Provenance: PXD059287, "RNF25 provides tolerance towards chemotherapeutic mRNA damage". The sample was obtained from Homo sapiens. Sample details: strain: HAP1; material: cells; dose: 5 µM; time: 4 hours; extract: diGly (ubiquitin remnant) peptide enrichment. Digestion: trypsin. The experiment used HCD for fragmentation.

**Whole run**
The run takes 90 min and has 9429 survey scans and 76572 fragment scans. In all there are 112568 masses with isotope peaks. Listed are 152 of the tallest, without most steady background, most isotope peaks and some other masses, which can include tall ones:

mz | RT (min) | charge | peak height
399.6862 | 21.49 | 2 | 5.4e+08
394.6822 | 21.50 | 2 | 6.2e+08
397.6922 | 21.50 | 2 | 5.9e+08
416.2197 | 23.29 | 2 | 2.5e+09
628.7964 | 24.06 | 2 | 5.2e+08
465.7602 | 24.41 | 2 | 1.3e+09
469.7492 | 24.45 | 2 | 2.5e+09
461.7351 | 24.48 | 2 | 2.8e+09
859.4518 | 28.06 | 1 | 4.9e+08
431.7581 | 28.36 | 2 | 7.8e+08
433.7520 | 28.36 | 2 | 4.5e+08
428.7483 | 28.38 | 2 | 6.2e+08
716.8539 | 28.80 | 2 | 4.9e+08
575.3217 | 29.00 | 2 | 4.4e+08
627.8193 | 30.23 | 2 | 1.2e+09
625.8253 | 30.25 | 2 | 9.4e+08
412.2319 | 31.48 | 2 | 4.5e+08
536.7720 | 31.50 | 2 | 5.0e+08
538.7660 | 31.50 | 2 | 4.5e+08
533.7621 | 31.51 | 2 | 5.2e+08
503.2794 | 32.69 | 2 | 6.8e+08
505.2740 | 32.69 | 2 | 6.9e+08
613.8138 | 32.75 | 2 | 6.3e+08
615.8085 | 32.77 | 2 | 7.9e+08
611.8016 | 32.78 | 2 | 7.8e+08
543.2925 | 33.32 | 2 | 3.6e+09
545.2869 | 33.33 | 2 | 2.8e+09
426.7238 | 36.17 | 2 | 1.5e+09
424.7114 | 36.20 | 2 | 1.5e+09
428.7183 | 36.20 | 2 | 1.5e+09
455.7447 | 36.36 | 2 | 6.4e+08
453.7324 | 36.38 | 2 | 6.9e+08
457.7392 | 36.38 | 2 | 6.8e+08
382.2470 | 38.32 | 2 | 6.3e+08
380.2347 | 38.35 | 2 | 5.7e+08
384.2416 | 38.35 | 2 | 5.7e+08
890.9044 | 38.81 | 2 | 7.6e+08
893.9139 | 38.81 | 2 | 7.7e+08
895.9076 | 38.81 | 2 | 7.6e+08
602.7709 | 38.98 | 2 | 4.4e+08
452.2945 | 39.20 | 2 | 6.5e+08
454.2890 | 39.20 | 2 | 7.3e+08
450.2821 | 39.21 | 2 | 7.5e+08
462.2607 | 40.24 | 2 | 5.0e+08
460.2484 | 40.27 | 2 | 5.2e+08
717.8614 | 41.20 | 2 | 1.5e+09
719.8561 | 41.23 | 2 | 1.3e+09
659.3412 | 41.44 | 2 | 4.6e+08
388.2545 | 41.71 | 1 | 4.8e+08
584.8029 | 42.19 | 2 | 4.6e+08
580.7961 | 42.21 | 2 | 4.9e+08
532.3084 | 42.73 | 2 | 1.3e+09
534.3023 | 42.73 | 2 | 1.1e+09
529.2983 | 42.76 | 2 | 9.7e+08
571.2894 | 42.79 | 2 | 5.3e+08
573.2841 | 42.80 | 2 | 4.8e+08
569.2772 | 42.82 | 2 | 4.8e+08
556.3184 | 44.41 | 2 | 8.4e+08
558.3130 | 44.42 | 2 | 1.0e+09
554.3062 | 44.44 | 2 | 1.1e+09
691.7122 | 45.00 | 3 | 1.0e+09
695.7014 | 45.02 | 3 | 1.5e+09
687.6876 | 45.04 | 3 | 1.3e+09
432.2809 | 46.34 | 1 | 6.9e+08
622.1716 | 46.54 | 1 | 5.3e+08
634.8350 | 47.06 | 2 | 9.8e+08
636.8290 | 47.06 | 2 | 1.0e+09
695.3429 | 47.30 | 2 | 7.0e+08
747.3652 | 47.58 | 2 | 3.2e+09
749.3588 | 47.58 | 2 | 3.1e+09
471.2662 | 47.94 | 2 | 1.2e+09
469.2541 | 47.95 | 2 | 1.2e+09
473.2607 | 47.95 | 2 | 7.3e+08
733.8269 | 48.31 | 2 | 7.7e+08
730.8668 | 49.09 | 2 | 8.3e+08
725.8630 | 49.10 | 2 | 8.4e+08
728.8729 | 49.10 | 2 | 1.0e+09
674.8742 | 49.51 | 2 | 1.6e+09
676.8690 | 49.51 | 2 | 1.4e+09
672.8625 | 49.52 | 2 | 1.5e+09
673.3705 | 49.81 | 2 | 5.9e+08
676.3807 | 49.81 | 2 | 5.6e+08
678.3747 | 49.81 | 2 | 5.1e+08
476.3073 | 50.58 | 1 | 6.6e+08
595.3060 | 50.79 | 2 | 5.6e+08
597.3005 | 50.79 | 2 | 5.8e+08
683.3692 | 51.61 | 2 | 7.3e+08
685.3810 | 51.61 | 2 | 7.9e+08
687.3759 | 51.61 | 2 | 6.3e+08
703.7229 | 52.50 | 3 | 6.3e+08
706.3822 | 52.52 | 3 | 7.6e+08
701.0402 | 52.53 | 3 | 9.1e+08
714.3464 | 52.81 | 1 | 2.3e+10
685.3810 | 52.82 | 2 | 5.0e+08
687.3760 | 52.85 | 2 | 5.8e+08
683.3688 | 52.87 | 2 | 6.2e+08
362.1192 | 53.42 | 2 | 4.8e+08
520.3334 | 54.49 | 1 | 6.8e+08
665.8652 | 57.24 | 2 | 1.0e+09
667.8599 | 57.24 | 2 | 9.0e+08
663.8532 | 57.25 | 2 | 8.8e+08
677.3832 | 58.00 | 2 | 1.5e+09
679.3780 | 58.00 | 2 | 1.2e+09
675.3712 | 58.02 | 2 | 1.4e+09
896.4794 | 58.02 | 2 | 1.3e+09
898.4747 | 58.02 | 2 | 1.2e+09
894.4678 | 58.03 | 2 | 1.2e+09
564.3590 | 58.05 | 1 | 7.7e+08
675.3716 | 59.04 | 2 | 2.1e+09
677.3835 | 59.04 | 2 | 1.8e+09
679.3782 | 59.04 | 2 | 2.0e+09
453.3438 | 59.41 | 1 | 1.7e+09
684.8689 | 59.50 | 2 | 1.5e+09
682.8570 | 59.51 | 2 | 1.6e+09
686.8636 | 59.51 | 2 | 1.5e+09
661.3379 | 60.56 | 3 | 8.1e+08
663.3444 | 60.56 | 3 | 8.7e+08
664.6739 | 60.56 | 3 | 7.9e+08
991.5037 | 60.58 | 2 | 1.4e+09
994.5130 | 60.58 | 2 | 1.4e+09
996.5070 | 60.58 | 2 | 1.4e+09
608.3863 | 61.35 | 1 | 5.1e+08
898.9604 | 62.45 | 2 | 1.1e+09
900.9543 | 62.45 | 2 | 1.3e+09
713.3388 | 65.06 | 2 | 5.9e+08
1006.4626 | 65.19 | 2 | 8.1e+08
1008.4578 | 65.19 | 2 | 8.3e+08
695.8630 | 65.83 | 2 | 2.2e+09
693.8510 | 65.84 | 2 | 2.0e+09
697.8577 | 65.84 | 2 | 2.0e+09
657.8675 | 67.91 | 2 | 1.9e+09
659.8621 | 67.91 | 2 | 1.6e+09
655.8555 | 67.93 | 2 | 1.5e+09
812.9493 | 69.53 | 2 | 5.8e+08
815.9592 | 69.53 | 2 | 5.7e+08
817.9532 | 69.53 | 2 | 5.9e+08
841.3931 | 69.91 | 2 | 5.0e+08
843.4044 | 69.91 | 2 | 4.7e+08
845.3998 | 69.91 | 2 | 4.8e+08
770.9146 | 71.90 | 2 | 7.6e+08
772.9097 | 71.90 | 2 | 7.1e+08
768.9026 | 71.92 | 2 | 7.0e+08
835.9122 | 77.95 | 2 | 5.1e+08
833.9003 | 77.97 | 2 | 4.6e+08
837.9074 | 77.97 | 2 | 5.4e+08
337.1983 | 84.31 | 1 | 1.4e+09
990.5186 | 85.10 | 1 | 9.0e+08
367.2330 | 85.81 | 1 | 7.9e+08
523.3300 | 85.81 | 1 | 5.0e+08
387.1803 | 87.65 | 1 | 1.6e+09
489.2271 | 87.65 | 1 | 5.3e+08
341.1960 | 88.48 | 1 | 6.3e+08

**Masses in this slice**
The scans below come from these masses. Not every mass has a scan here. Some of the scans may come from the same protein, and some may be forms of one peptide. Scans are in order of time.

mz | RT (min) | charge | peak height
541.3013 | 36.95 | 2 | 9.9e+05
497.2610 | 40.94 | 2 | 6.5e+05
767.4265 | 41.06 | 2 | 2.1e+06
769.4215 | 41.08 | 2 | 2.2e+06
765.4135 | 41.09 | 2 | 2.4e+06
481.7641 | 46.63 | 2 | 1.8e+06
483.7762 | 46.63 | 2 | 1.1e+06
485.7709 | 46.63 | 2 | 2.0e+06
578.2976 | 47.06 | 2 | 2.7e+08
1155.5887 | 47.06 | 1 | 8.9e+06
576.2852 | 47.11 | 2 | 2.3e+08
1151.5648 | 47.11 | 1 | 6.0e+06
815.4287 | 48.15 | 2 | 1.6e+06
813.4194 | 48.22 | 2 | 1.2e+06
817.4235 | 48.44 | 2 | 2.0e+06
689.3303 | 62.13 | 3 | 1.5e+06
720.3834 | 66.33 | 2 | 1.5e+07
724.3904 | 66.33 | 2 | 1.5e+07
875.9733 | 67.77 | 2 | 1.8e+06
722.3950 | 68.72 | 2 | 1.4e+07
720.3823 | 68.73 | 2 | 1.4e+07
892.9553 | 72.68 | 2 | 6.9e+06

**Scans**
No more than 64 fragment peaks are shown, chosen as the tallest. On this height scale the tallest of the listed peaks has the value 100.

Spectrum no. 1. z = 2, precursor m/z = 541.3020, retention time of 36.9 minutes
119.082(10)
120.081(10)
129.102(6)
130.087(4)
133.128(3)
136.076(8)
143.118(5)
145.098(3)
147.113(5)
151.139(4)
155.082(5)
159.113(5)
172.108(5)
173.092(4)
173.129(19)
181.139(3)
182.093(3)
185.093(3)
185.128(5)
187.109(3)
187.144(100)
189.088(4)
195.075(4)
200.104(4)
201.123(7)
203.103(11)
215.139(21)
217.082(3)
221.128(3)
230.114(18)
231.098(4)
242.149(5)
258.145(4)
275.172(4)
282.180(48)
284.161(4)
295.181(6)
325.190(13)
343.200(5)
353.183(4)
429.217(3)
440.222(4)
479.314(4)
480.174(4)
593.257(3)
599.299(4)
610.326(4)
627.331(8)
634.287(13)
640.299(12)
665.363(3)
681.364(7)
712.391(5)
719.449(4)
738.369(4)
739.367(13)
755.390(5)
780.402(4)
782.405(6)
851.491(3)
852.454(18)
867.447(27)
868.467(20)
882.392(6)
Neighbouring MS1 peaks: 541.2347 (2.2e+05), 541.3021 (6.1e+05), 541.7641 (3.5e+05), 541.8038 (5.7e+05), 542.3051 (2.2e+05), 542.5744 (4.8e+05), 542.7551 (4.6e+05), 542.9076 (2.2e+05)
Possible peptides:
#1 TISVATVDGGR(+6.02) (possible)
Peak assignments: y(1) = 181.139 | a(2) = 187.144 | b(2) = 215.139 | internal SVA = 258.145 | b(3)-H2O = 284.161 | y(3) = 295.181 | y(6) = 610.326 | y(7) = 681.364

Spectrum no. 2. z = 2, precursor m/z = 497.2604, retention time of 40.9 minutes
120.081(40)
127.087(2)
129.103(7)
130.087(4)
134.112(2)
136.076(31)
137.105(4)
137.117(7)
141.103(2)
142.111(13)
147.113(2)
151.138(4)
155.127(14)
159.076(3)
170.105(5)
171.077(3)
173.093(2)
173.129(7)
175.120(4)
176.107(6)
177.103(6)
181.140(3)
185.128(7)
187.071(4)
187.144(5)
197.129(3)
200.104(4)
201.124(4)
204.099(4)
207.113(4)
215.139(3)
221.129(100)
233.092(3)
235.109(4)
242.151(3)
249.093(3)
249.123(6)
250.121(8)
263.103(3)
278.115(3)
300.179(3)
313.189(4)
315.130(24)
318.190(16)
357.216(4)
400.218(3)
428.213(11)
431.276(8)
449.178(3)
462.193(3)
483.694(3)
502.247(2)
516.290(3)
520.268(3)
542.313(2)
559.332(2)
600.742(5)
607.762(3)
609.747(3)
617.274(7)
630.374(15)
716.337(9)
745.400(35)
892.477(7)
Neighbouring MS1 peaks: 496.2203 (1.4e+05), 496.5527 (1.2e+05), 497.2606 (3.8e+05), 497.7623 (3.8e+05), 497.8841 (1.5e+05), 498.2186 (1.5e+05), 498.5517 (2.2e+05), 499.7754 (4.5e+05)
Possible peptides:
#1 TFDAQLYK(+8.01) (confident)
Peak assignments: imm(F) = 120.081 | imm(Y) = 136.076 | y(1)-H2O = 137.117 | y(1) = 155.127 | internal DA-CO = 159.076 | internal DA = 187.071 | internal AQ = 200.104 | a(2) = 221.129 | internal FD-CO = 235.109 | internal QL = 242.151 | b(2) = 249.123 | internal FD = 263.103 | y(2)-H2O = 300.179 | internal AQL = 313.189 | internal DAQ = 315.130 | y(2) = 318.190 | internal DAQL = 428.213 | y(3) = 431.276 | y(4)-NH3 = 542.313 | y(4) = 559.332 | y(5) = 630.374 | y(6) = 745.400 | y(7) = 892.477

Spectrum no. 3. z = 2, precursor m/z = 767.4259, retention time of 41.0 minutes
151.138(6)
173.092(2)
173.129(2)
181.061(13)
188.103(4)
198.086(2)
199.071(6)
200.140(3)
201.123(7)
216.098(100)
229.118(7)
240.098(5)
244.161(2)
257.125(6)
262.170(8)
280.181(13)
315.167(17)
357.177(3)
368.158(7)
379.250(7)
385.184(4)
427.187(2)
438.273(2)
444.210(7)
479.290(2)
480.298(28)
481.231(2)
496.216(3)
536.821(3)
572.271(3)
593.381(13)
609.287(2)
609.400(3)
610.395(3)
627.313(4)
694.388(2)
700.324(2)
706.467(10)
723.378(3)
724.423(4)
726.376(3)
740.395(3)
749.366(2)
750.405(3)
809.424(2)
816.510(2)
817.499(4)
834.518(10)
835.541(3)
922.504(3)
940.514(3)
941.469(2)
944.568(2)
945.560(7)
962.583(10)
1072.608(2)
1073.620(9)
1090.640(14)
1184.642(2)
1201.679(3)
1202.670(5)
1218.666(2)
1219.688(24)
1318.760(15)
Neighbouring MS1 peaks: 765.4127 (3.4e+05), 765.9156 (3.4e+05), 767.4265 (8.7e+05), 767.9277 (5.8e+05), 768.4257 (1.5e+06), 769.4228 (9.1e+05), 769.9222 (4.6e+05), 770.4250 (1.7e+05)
Possible peptides:
#1 SQVEQQQLITVEK(+4.03) (confident)
Peak assignments: y(1) = 151.138 | internal TV-CO = 173.129 | a(2) = 188.103 | b(2)-H2O = 198.086 | b(2)-NH3 = 199.071 | internal TV = 201.123 | b(2) = 216.098 | internal VE = 229.118 | internal QQ = 257.125 | y(2)-H2O = 262.170 | y(2) = 280.181 | b(3) = 315.167 | internal QVE = 357.177 | y(3) = 379.250 | internal QQQ = 385.184 | b(4)-NH3 = 427.187 | b(4) = 444.210 | y(4) = 480.298 | y(9)-H2O++ = 536.821 | b(5) = 572.271 | y(5) = 593.381 | b(6) = 700.324 | y(6) = 706.467 | y(7)-H2O = 816.510 | y(7)-NH3 = 817.499 | y(7) = 834.518 | b(8) = 941.469 | y(8)-H2O = 944.568 | y(8)-NH3 = 945.560 | y(8) = 962.583 | y(9)-NH3 = 1073.620 | y(9) = 1090.640 | y(10)-H2O = 1201.679 | y(10) = 1219.688 | y(11) = 1318.760

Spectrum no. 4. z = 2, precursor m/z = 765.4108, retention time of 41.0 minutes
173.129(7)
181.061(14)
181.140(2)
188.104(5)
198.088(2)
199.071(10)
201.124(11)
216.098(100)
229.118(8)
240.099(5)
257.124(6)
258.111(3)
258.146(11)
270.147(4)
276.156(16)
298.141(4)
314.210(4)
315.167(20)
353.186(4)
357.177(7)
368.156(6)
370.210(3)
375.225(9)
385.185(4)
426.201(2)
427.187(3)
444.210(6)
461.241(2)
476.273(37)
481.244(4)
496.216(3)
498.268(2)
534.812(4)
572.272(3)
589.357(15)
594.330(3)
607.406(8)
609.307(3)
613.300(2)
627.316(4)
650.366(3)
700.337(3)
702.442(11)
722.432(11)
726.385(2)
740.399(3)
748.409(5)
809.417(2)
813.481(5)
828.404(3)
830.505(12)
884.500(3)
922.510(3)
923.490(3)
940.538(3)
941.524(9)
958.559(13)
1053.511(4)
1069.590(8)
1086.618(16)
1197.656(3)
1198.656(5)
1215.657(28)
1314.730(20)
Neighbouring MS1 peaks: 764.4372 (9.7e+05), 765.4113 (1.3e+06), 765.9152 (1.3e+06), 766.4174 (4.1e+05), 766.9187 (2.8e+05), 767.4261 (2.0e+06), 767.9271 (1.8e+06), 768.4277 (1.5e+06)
Relative to scan 3, this peptide measures about 4.03 Da lighter. Shared peaks include that scan's b(2), b(3), b(4) and b(5). Moved by the same mass: that scan's y(2) to 276.156, y(3) to 375.225, y(4) to 476.273, y(5) to 589.357, y(6) to 702.442.
Possible peptides:
#1 SQVEQQQLITVEK (confident)
Peak assignments: internal TV-CO = 173.129 | a(2) = 188.104 | b(2)-H2O = 198.088 | b(2)-NH3 = 199.071 | internal TV = 201.124 | b(2) = 216.098 | internal VE = 229.118 | internal EQ-H2O = 240.099 | internal QQ = 257.124 | internal EQ = 258.111 | y(2)-H2O = 258.146 | y(2) = 276.156 | b(3)-NH3 = 298.141 | internal ITV = 314.210 | b(3) = 315.167 | internal QVE = 357.177 | internal QQL = 370.210 | y(3) = 375.225 | internal QQQ = 385.185 | b(4)-H2O = 426.201 | b(4)-NH3 = 427.187 | b(4) = 444.210 | y(4) = 476.273 | internal QQQL = 498.268 | y(9)-H2O++ = 534.812 | b(5) = 572.272 | y(5) = 589.357 | y(6) = 702.442 | y(7)-NH3 = 813.481 | y(7) = 830.505 | y(8)-NH3 = 941.524 | y(8) = 958.559 | y(9)-NH3 = 1069.590 | y(9) = 1086.618 | y(10)-H2O = 1197.656 | y(10)-H2O M+1 = 1198.656 | y(10) = 1215.657 | y(11) = 1314.730

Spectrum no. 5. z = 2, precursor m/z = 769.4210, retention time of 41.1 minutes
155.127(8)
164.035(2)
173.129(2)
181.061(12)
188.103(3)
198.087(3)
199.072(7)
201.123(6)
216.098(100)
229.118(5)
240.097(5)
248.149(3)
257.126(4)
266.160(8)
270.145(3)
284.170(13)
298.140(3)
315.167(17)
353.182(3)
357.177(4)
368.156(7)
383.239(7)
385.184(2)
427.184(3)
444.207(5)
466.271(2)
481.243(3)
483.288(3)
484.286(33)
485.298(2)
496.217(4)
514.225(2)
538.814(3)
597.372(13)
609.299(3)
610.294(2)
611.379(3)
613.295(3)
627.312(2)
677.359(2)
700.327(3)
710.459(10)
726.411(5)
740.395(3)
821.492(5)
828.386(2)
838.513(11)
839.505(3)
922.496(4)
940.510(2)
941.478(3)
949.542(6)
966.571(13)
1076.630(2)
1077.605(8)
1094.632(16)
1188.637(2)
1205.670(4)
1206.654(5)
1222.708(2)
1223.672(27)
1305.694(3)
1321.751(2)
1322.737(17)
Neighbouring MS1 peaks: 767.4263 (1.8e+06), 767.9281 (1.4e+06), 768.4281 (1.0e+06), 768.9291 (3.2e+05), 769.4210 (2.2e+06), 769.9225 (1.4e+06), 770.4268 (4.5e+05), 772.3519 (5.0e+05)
Relative to scan 4, this peptide measures about 8.02 Da heavier. Recurring here: that scan's b(2), b(3) and b(4). Moved by the same mass: scan 4's y(2) to 284.170, y(3) to 383.239, y(4) to 484.286, y(5) to 597.372, y(6) to 710.459.
Possible peptides:
#1 SQVEQQQLITVEK(+8.01) (confident)
Peak assignments: y(1) = 155.127 | internal TV-CO = 173.129 | a(2) = 188.103 | b(2)-H2O = 198.087 | b(2)-NH3 = 199.072 | internal TV = 201.123 | b(2) = 216.098 | internal VE = 229.118 | internal QQ = 257.126 | y(2)-H2O = 266.160 | y(2) = 284.170 | b(3)-NH3 = 298.140 | b(3) = 315.167 | internal QVE = 357.177 | y(3) = 383.239 | internal QQQ = 385.184 | b(4)-NH3 = 427.184 | b(4) = 444.207 | y(4)-H2O = 466.271 | y(4) = 484.286 | internal EQQQ = 514.225 | y(9)-H2O++ = 538.814 | y(5) = 597.372 | b(6) = 700.327 | y(6) = 710.459 | y(7)-NH3 = 821.492 | b(7) = 828.386 | y(7) = 838.513 | b(8) = 941.478 | y(8)-NH3 = 949.542 | y(8) = 966.571 | y(9)-H2O = 1076.630 | y(9)-NH3 = 1077.605 | y(9) = 1094.632 | y(10)-H2O = 1205.670 | y(10)-NH3 = 1206.654 | y(10) = 1223.672 | y(11) = 1322.737

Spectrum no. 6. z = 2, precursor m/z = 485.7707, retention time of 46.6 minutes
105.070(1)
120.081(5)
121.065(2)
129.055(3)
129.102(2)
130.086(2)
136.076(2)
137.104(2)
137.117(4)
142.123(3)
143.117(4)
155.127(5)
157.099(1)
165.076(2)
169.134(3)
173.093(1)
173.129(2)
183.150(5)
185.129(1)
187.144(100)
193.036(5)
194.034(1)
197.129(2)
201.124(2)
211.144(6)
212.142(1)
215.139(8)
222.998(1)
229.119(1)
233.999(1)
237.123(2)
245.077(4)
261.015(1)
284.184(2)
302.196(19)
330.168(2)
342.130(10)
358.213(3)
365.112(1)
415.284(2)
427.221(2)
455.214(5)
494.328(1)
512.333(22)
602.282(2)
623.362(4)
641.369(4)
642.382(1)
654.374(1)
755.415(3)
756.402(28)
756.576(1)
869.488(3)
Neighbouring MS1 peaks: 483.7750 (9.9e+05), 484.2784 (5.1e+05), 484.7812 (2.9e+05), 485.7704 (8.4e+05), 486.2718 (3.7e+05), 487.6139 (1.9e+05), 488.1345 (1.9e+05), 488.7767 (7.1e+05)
Possible peptides:
#1 TIDEPIFK(+8.01) (confident)
Peak assignments: imm(F) = 120.081 | y(1)-H2O = 137.117 | y(1) = 155.127 | internal PI-CO = 183.150 | a(2) = 187.144 | b(2)-H2O = 197.129 | internal ID-CO = 201.124 | internal PI = 211.144 | b(2) = 215.139 | internal ID = 229.119 | internal DE = 245.077 | y(2)-H2O = 284.184 | y(2) = 302.196 | b(3) = 330.168 | internal DEP = 342.130 | internal PIF = 358.213 | y(3) = 415.284 | internal IDEP = 455.214 | y(4) = 512.333 | y(5)-H2O = 623.362 | y(6) = 756.402 | y(7) = 869.488

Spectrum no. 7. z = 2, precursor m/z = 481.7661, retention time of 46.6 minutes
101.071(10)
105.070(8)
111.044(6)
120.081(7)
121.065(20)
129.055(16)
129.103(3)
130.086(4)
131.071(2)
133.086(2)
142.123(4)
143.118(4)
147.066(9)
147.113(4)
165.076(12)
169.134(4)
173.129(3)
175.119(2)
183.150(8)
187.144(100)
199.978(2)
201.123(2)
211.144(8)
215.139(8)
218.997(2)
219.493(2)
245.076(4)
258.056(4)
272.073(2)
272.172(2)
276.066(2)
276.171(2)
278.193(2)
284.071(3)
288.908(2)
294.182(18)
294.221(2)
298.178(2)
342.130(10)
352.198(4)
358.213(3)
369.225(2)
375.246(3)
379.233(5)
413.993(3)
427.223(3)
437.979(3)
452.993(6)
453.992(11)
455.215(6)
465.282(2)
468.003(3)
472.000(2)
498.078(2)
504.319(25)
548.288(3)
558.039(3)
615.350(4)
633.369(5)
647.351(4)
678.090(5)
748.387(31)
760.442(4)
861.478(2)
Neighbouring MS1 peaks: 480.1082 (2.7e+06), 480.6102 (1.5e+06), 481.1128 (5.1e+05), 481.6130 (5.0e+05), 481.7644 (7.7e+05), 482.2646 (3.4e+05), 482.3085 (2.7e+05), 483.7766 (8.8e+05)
Against scan 6, this peptide measures about 8.01 Da lighter. Recurring here: scan 6's b(2). Shifted by that mass: that scan's y(1) to 147.113, y(2) to 294.182, y(4) to 504.319, y(6) to 748.387, y(7) to 861.478.
Possible peptides:
#1 TIDEPIFK (confident)
Peak assignments: imm(F) = 120.081 | y(1)-H2O = 129.103 | y(1)-NH3 = 130.086 | y(1) = 147.113 | internal PI-CO = 183.150 | a(2) = 187.144 | internal PI = 211.144 | b(2) = 215.139 | internal DE = 245.076 | y(2)-H2O = 276.171 | y(2) = 294.182 | internal DEP = 342.130 | internal PIF = 358.213 | internal IDEP = 455.215 | y(4) = 504.319 | y(5)-H2O = 615.350 | y(5) = 633.369 | y(6) = 748.387 | y(7) = 861.478

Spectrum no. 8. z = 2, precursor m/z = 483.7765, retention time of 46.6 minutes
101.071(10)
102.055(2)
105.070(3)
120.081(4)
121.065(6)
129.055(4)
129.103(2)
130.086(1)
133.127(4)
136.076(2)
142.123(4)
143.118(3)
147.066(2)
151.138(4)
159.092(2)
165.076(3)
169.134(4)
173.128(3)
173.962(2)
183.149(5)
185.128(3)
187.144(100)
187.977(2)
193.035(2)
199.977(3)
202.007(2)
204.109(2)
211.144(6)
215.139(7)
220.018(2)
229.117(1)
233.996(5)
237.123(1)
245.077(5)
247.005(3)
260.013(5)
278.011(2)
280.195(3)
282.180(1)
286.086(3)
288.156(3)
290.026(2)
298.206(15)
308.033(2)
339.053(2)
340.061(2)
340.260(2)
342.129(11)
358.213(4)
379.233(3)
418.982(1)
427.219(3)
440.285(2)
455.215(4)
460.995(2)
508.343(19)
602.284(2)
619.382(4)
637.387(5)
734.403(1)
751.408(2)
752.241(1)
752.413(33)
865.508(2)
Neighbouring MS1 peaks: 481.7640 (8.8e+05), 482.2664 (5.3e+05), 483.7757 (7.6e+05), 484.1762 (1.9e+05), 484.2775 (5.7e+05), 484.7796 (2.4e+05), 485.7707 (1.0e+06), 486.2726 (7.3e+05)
Compared with scan 7, this peptide measures about 4.02 Da heavier. Shared peaks include scan 7's b(2). Shifted by that mass: that scan's y(1) to 151.138, y(2) to 298.206, y(4) to 508.343, y(5) to 637.387, y(6) to 752.413.
Possible peptides:
#1 TIDEPIFK(+4.03) (confident)
Peak assignments: imm(E) = 102.055 | imm(F) = 120.081 | y(1)-H2O = 133.127 | y(1) = 151.138 | internal PI-CO = 183.149 | a(2) = 187.144 | internal PI = 211.144 | b(2) = 215.139 | internal ID = 229.117 | internal DE = 245.077 | y(2)-H2O = 280.195 | y(2) = 298.206 | internal DEP = 342.129 | internal PIF = 358.213 | internal IDEP = 455.215 | y(4) = 508.343 | y(5) = 637.387 | y(6)-H2O = 734.403 | y(6) = 752.413

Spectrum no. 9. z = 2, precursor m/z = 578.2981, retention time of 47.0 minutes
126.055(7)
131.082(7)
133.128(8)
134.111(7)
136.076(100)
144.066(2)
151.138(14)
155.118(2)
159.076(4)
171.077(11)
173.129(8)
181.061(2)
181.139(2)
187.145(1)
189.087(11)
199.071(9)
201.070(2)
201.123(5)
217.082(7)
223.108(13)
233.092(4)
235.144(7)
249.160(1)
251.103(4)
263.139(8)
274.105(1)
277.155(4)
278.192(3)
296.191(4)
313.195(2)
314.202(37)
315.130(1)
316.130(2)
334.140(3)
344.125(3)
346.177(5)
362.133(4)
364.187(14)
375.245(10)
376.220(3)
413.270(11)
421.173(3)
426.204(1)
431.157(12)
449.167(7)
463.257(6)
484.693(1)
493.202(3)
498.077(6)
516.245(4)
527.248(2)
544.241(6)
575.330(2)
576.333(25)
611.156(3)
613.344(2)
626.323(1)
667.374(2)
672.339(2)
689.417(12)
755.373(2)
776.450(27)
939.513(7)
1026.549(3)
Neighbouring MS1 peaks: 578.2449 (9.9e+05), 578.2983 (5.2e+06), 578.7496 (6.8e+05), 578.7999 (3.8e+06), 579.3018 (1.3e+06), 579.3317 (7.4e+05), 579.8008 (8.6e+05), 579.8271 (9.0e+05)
Possible peptides:
#1 ESYSIYVYK(+4.03) (confident)
Peak assignments: y(1)-H2O = 133.128 | y(1)-NH3 = 134.111 | imm(Y) = 136.076 | y(1) = 151.138 | internal SI-CO = 173.129 | a(2) = 189.087 | b(2)-H2O = 199.071 | internal SI = 201.123 | b(2) = 217.082 | internal SY-CO = 223.108 | internal SY-H2O = 233.092 | internal YV-CO = 235.144 | internal IY-CO = 249.160 | internal SY = 251.103 | internal YV = 263.139 | internal IY = 277.155 | y(2)-H2O = 296.191 | y(2) = 314.202 | internal YSI-H2O = 346.177 | b(3)-H2O = 362.133 | internal YSI = 364.187 | y(3) = 413.270 | internal YVY = 426.204 | b(4)-H2O = 449.167 | internal SIYV = 463.257 | internal YSIY = 527.248 | y(4) = 576.333 | y(5) = 689.417 | y(6) = 776.450 | y(7) = 939.513 | y(8) = 1026.549

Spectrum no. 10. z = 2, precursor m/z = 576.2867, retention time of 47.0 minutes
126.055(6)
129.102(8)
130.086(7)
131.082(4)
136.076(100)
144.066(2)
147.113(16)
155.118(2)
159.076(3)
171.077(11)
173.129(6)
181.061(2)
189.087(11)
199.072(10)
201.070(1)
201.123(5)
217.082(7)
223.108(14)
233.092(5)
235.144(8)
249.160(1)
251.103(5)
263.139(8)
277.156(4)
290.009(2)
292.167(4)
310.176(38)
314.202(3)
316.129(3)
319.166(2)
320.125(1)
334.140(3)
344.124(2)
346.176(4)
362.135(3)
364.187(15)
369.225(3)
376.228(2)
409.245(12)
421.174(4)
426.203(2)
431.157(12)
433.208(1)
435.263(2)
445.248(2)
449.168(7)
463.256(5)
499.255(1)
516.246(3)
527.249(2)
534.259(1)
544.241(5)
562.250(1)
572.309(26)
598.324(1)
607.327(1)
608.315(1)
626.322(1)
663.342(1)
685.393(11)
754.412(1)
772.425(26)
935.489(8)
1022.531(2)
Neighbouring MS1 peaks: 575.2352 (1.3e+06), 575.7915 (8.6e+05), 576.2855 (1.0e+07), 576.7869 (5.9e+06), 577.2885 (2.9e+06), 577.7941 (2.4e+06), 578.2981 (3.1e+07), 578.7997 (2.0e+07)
Against scan 9, this peptide measures about 4.02 Da lighter. The peaks in common include that scan's b(2). Shifted by that mass: scan 9's y(1) to 147.113, y(2) to 310.176, y(3) to 409.245, y(4) to 572.309, y(5) to 685.393.
Possible peptides:
#1 ESYSIYVYK (confident)
Peak assignments: y(1)-H2O = 129.102 | y(1)-NH3 = 130.086 | imm(Y) = 136.076 | y(1) = 147.113 | internal SI-CO = 173.129 | a(2) = 189.087 | b(2)-H2O = 199.072 | internal SI = 201.123 | b(2) = 217.082 | internal SY-CO = 223.108 | internal SY-H2O = 233.092 | internal YV-CO = 235.144 | internal IY-CO = 249.160 | internal SY = 251.103 | internal YV = 263.139 | internal IY = 277.156 | y(2)-H2O = 292.167 | y(2) = 310.176 | internal YSI-H2O = 346.176 | b(3)-H2O = 362.135 | internal YSI = 364.187 | y(3) = 409.245 | internal YVY = 426.203 | b(4)-H2O = 449.168 | internal SIYV = 463.256 | internal YSIY = 527.249 | b(5)-H2O = 562.250 | y(4) = 572.309 | y(5) = 685.393 | y(6)-H2O = 754.412 | y(6) = 772.425 | y(7) = 935.489

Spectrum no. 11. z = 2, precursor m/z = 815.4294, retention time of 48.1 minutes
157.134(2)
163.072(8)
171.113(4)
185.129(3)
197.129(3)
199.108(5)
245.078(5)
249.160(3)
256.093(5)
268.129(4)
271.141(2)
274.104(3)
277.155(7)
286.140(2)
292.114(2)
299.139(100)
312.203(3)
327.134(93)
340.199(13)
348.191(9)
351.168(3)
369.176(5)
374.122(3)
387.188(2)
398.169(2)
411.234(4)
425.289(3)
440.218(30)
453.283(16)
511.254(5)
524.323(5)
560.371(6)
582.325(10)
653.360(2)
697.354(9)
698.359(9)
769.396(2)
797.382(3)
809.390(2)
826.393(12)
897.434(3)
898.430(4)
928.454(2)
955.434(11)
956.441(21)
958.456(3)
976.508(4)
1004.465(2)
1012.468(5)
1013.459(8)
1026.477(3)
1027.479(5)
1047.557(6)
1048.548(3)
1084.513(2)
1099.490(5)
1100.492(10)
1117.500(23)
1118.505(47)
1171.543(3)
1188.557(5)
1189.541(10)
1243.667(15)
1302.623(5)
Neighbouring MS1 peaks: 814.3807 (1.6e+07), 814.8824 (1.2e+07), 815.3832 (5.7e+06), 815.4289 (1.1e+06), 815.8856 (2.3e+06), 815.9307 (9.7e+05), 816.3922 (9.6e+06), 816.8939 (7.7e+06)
Possible peptides:
#1 TPSTPVAC[+125.0477]STPAQLK[+4.0251] (likely)
Peak assignments: a(2) = 171.113 | b(2) = 199.108 | b(3)-H2O = 268.129 | b(3) = 286.140 | b(4)-H2O = 369.176 | b(4) = 387.188 | y(5) = 560.371 | y(8) = 976.508 | y(11) = 1243.667

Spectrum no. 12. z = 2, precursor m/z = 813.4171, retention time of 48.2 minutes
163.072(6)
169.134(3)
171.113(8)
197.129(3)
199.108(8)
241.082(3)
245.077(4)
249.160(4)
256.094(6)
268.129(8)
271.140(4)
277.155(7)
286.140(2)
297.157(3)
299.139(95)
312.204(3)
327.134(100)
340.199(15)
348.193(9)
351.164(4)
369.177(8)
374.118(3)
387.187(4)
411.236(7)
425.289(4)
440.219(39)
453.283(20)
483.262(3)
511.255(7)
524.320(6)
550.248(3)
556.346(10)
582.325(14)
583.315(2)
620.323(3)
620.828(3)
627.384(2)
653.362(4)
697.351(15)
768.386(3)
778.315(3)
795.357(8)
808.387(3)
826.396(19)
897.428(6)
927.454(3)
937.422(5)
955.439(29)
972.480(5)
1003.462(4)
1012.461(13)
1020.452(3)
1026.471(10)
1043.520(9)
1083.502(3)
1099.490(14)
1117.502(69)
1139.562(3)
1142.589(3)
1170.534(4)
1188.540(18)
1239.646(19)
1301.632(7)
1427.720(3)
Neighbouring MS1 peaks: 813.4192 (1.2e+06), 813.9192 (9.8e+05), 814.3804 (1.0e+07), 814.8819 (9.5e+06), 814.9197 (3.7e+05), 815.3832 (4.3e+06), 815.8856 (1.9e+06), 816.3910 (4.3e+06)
Possible peptides:
#1 TPSTPVAC[+125.0477]STPAQLK (probable)
Peak assignments: a(2) = 171.113 | b(2) = 199.108 | b(3)-H2O = 268.129 | b(3) = 286.140 | b(4)-H2O = 369.177 | b(4) = 387.187 | y(5) = 556.346 | b(6) = 583.315 | y(11)++ = 620.323 | y(11)++ M+1 = 620.828 | y(8) = 972.480 | y(9) = 1043.520 | y(10) = 1142.589 | y(11) = 1239.646 | y(13) = 1427.720

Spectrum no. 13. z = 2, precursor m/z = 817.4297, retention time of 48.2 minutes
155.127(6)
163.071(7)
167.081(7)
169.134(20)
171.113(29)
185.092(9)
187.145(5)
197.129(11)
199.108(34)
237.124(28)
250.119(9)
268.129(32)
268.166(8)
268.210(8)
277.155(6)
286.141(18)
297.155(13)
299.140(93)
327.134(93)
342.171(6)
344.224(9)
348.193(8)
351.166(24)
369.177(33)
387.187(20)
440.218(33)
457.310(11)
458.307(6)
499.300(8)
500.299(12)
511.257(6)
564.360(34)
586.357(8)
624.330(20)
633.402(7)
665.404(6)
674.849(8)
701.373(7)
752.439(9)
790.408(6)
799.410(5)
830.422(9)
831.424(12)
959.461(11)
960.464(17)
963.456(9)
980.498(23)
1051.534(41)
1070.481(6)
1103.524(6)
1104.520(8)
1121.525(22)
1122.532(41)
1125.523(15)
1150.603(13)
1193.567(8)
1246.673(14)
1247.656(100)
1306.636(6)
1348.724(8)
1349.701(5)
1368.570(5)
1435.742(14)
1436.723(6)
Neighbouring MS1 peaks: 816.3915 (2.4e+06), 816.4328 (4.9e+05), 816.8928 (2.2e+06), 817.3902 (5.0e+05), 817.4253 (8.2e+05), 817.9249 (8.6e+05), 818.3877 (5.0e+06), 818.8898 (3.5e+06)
Against scan 12, the neutral mass is about 8.03 Da heavier. The peaks in common include scan 12's b(2), b(3) and b(4). Moved by the same mass: scan 12's y(5) to 564.360, y(8) to 980.498, y(9) to 1051.534, y(10) to 1150.603, y(11) to 1247.656.
Possible peptides:
#1 TPSTPVAC[+125.0477]STPAQLK[+8.0142] (probable)
Peak assignments: y(1) = 155.127 | internal PS-H2O = 167.081 | internal PV-CO = 169.134 | a(2) = 171.113 | internal PS = 185.092 | internal PV = 197.129 | b(2) = 199.108 | b(3)-H2O = 268.129 | internal PVA = 268.166 | y(2) = 268.210 | b(3) = 286.141 | internal PAQ = 297.155 | b(4)-H2O = 369.177 | b(4) = 387.187 | y(5) = 564.360 | y(11)++ = 624.330 | y(6) = 665.404 | y(12)++ = 674.849 | y(7) = 752.439 | y(8) = 980.498 | y(9) = 1051.534 | b(10) = 1070.481 | y(10) = 1150.603 | y(11) = 1247.656 | y(13) = 1435.742

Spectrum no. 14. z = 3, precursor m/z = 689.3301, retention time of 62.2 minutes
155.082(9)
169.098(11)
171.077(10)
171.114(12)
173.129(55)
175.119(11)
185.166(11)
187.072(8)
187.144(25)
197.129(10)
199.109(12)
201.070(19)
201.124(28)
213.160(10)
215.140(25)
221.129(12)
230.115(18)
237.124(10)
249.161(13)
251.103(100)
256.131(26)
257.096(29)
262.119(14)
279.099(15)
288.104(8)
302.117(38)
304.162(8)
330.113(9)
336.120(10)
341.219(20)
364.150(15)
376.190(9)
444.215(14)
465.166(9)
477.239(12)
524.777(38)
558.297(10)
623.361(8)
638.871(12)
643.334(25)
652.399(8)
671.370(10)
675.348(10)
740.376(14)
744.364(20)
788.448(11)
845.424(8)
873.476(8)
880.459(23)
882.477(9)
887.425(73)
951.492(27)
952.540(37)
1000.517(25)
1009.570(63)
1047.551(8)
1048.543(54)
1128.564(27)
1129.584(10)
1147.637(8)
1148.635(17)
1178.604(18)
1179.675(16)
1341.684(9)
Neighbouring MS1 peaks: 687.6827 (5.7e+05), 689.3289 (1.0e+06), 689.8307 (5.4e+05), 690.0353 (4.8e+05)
Possible peptides:
#1 DYGEIFNVQLPDK(+114.04)EER (confident)
Peak assignments: y(1) = 175.119 | a(2) = 251.103 | b(2) = 279.099 | y(2) = 304.162 | b(3) = 336.120 | internal VQL = 341.219 | y(6)++ = 444.215 | b(4) = 465.166 | y(4) = 675.348 | y(6) = 887.425 | y(7) = 1000.517 | y(8) = 1128.564 | y(10) = 1341.684

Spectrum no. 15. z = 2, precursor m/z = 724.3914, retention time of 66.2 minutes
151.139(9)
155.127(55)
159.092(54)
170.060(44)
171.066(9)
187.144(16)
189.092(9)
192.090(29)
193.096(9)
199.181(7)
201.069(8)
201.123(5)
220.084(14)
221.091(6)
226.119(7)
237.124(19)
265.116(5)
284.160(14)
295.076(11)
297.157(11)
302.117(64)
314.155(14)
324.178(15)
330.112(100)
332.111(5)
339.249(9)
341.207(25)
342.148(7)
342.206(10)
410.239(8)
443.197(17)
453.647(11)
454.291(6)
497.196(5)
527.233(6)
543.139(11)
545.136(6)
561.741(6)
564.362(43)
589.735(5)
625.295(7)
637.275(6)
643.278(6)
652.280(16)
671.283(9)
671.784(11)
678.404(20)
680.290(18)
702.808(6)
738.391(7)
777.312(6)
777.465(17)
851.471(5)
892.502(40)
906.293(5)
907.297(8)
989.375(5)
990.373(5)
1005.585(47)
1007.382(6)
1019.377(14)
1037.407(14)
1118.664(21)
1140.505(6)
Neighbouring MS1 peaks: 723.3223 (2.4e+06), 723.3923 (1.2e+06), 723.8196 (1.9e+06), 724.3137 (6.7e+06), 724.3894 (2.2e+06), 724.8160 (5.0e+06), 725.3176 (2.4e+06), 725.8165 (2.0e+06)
Possible peptides:
#1 TC[+125.0477]ILDVNPQALK[+8.0142] (probable)
Peak assignments: y(1) = 155.127 | internal PQ = 226.119 | internal PQA = 297.157 | a(2) = 302.117 | internal C[+125.0477]I-CO = 314.155 | b(2) = 330.112 | y(3) = 339.249 | internal C[+125.0477]I = 342.148 | internal ILD = 342.206 | internal PQAL = 410.239 | b(3) = 443.197 | y(5) = 564.362 | y(6) = 678.404 | y(7) = 777.465 | y(8) = 892.502 | y(9) = 1005.585 | y(10) = 1118.664

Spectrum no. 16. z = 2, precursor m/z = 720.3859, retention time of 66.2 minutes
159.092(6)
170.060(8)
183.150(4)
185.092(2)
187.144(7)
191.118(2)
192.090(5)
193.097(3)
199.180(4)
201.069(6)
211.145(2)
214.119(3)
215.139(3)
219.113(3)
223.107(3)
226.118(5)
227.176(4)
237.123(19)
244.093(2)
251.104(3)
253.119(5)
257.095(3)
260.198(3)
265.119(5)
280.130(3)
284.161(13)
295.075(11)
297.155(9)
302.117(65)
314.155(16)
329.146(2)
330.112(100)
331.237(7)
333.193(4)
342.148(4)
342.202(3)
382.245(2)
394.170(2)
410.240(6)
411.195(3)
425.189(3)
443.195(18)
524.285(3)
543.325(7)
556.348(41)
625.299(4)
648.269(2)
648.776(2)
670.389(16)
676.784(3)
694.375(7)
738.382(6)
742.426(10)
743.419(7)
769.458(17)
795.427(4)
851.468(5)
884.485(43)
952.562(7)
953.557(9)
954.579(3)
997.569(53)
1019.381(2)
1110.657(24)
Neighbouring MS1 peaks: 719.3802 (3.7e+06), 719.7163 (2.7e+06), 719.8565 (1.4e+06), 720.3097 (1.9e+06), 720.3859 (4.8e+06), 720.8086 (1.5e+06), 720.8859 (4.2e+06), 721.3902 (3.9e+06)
Against scan 15, the neutral mass is about 8.01 Da lighter. Recurring here: scan 15's b(2) and b(3). Moved by the same mass: that scan's y(3) to 331.237, y(5) to 556.348, y(6) to 670.389, y(7) to 769.458, y(8) to 884.485.
Possible peptides:
#1 TC[+125.0477]ILDVNPQALK (probable)
Peak assignments: internal IL-CO = 199.180 | internal VN = 214.119 | internal PQ = 226.118 | internal IL = 227.176 | y(2) = 260.198 | internal PQA = 297.155 | a(2) = 302.117 | internal C[+125.0477]I-CO = 314.155 | internal DVN = 329.146 | b(2) = 330.112 | y(3) = 331.237 | internal C[+125.0477]I = 342.148 | internal ILD = 342.202 | internal PQAL = 410.240 | b(3)-H2O = 425.189 | b(3) = 443.195 | y(5) = 556.348 | y(6) = 670.389 | y(7) = 769.458 | y(8) = 884.485 | y(9) = 997.569 | y(10) = 1110.657

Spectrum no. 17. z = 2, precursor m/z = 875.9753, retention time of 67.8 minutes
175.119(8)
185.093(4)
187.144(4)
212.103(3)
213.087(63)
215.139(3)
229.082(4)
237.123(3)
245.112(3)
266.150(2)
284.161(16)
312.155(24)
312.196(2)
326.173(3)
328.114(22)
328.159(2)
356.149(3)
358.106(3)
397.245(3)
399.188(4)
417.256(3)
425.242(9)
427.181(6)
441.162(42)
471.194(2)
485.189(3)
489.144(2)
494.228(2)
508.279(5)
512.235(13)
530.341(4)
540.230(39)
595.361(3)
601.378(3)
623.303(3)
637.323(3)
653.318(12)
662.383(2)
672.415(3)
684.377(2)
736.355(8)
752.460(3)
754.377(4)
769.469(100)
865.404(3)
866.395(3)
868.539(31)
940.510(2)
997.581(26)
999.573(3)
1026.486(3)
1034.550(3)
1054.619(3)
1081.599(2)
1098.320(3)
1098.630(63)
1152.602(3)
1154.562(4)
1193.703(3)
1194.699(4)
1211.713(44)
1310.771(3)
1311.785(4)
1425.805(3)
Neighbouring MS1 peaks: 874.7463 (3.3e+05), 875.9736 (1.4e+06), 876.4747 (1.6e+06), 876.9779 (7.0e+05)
Possible peptides:
#1 (+42.01)-ADPDVLTEVPAALK(+114.04)R (confident)
Peak assignments: y(1) = 175.119 | internal DP-CO = 185.093 | internal LT-CO = 187.144 | internal DP = 213.087 | internal LT = 215.139 | b(2) = 229.082 | internal PDV = 312.155 | internal EVP = 326.173 | internal DPD = 328.114 | y(2) = 417.256 | internal PDVL = 425.242 | internal DPDV = 427.181 | b(4) = 441.162 | a(5) = 512.235 | y(3) = 530.341 | b(5) = 540.230 | y(4) = 601.378 | b(6) = 653.318 | y(5) = 672.415 | b(7)-H2O = 736.355 | y(6) = 769.469 | y(7) = 868.539 | y(8) = 997.581 | y(9)-NH3 = 1081.599 | y(9) = 1098.630 | y(10)-H2O = 1193.703 | y(10)-H2O M+1 = 1194.699 | y(10) = 1211.713 | y(11) = 1310.771 | y(11) M+1 = 1311.785 | y(12) = 1425.805

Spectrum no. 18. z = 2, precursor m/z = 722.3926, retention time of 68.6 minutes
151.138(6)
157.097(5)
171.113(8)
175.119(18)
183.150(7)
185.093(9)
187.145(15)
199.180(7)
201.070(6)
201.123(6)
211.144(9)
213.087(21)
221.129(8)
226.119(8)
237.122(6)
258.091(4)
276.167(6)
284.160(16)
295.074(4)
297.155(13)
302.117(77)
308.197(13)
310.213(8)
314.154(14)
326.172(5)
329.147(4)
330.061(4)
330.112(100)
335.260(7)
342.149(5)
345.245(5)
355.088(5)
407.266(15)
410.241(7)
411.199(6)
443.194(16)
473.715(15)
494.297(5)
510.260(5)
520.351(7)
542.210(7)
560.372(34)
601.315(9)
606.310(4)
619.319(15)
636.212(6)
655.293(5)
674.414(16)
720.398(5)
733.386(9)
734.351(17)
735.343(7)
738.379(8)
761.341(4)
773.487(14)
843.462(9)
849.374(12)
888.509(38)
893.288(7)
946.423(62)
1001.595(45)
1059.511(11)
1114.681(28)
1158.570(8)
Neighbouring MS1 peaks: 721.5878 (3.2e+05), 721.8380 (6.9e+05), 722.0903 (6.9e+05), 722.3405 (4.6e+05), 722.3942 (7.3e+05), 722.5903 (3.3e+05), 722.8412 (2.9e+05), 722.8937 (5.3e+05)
Compared with scan 16, the neutral mass is about 4.01 Da heavier. Recurring here: scan 16's b(2) and b(3). Shifted by that mass: that scan's y(3) to 335.260, y(5) to 560.372, y(6) to 674.414, y(7) to 773.487, y(8) to 888.509.
Possible peptides:
#1 TC[+125.0477]ILDVNPQALK[+4.0251] (probable)
Peak assignments: y(1) = 151.138 | internal PQ = 226.119 | internal PQA = 297.155 | a(2) = 302.117 | internal C[+125.0477]I-CO = 314.154 | internal DVN = 329.147 | b(2) = 330.112 | y(3) = 335.260 | internal C[+125.0477]I = 342.149 | internal PQAL = 410.241 | internal NPQA = 411.199 | b(3) = 443.194 | y(5) = 560.372 | y(6) = 674.414 | y(7) = 773.487 | y(8) = 888.509 | y(9) = 1001.595 | y(10) = 1114.681

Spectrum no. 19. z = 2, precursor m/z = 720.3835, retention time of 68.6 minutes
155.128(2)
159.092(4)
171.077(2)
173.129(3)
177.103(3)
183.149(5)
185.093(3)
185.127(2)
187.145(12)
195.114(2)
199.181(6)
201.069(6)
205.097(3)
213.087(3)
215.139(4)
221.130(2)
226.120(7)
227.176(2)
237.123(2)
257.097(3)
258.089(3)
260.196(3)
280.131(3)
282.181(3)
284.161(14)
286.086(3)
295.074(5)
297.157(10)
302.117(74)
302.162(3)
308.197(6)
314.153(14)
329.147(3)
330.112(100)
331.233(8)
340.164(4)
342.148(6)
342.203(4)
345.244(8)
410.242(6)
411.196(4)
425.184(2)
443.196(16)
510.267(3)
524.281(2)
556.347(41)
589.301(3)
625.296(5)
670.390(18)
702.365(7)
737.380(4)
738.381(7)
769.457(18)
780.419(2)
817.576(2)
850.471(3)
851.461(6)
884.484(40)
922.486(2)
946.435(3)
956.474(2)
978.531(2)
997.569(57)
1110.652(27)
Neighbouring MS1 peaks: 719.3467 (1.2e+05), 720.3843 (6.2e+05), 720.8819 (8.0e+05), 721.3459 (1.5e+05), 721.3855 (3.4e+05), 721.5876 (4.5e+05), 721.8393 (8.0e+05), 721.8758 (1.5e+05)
The same precursor as scan 16, but 2 min later. Shared peaks include that scan's y(2), y(3), y(5), y(6), y(7), y(8), y(9) and y(10).
Possible peptides:
#1 TC[+125.0477]ILDVNPQALK (probable)
Peak assignments: internal AL = 185.127 | internal IL-CO = 199.181 | internal PQ = 226.120 | internal IL = 227.176 | y(2) = 260.196 | internal PQA = 297.157 | a(2) = 302.117 | internal C[+125.0477]I-CO = 314.153 | internal DVN = 329.147 | b(2) = 330.112 | y(3) = 331.233 | internal NPQ = 340.164 | internal C[+125.0477]I = 342.148 | internal ILD = 342.203 | internal PQAL = 410.242 | b(3)-H2O = 425.184 | b(3) = 443.196 | y(5) = 556.347 | y(6) = 670.390 | y(7) = 769.457 | y(8) = 884.484 | y(9) = 997.569 | y(10) = 1110.652

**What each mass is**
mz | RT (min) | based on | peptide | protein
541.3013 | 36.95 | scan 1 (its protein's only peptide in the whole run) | TISVATVDGGR(+6.02) (uncertain) | LRP8, if the peptide is right (rests on one peptide)
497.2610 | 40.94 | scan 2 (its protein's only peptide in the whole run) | TFDAQLYK(+8.01) | ABCC10 (rests on one peptide)
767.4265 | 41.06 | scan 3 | SQVEQQQLITVEK(+4.03) | ATAD2
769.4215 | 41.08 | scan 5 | SQVEQQQLITVEK(+8.01) | ATAD2
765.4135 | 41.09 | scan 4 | SQVEQQQLITVEK | ATAD2
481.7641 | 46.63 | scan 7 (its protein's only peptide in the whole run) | TIDEPIFK | PUS7L (rests on one peptide)
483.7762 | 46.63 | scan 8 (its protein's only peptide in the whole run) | TIDEPIFK(+4.03) | PUS7L (rests on one peptide)
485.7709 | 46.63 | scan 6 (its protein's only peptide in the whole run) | TIDEPIFK(+8.01) | PUS7L (rests on one peptide)
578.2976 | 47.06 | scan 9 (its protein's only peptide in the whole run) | ESYSIYVYK(+4.03) | H2BC17 (or a close relative) (rests on one peptide)
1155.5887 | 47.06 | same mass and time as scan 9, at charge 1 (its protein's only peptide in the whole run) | ESYSIYVYK(+4.03) | H2BC17 (or a close relative) (rests on one peptide)
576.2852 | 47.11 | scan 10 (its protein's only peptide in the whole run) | ESYSIYVYK | H2BC17 (or a close relative) (rests on one peptide)
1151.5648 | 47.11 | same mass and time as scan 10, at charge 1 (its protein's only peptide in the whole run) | ESYSIYVYK | H2BC17 (or a close relative) (rests on one peptide)
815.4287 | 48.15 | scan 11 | TPSTPVAC[+125.0477]STPAQLK[+4.0251] (uncertain) | ATAD2, if the peptide is right
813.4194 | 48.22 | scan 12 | TPSTPVAC[+125.0477]STPAQLK | ATAD2
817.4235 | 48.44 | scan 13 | TPSTPVAC[+125.0477]STPAQLK[+8.0142] | ATAD2
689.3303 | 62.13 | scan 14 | DYGEIFNVQLPDK(+114.04)EER | ATAD2
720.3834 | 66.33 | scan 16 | TC[+125.0477]ILDVNPQALK | PALS2
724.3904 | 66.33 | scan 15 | TC[+125.0477]ILDVNPQALK[+8.0142] | PALS2
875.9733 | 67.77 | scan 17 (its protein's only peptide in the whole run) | (+42.01)-ADPDVLTEVPAALK(+114.04)R | GTF2E1 (rests on one peptide)
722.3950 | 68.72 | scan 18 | TC[+125.0477]ILDVNPQALK[+4.0251] | PALS2
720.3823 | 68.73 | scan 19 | TC[+125.0477]ILDVNPQALK | PALS2
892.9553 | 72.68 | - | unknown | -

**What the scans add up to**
- Scans 3, 4, 5, 12, 13 and 14: 3 peptides of ATPase family AAA domain-containing protein 2 (ATAD2, Q6PL18). These scans cover residues 914-929, 1149-1163 and 1302-1314 of its 1390 residues. Scan 11 may belong here too.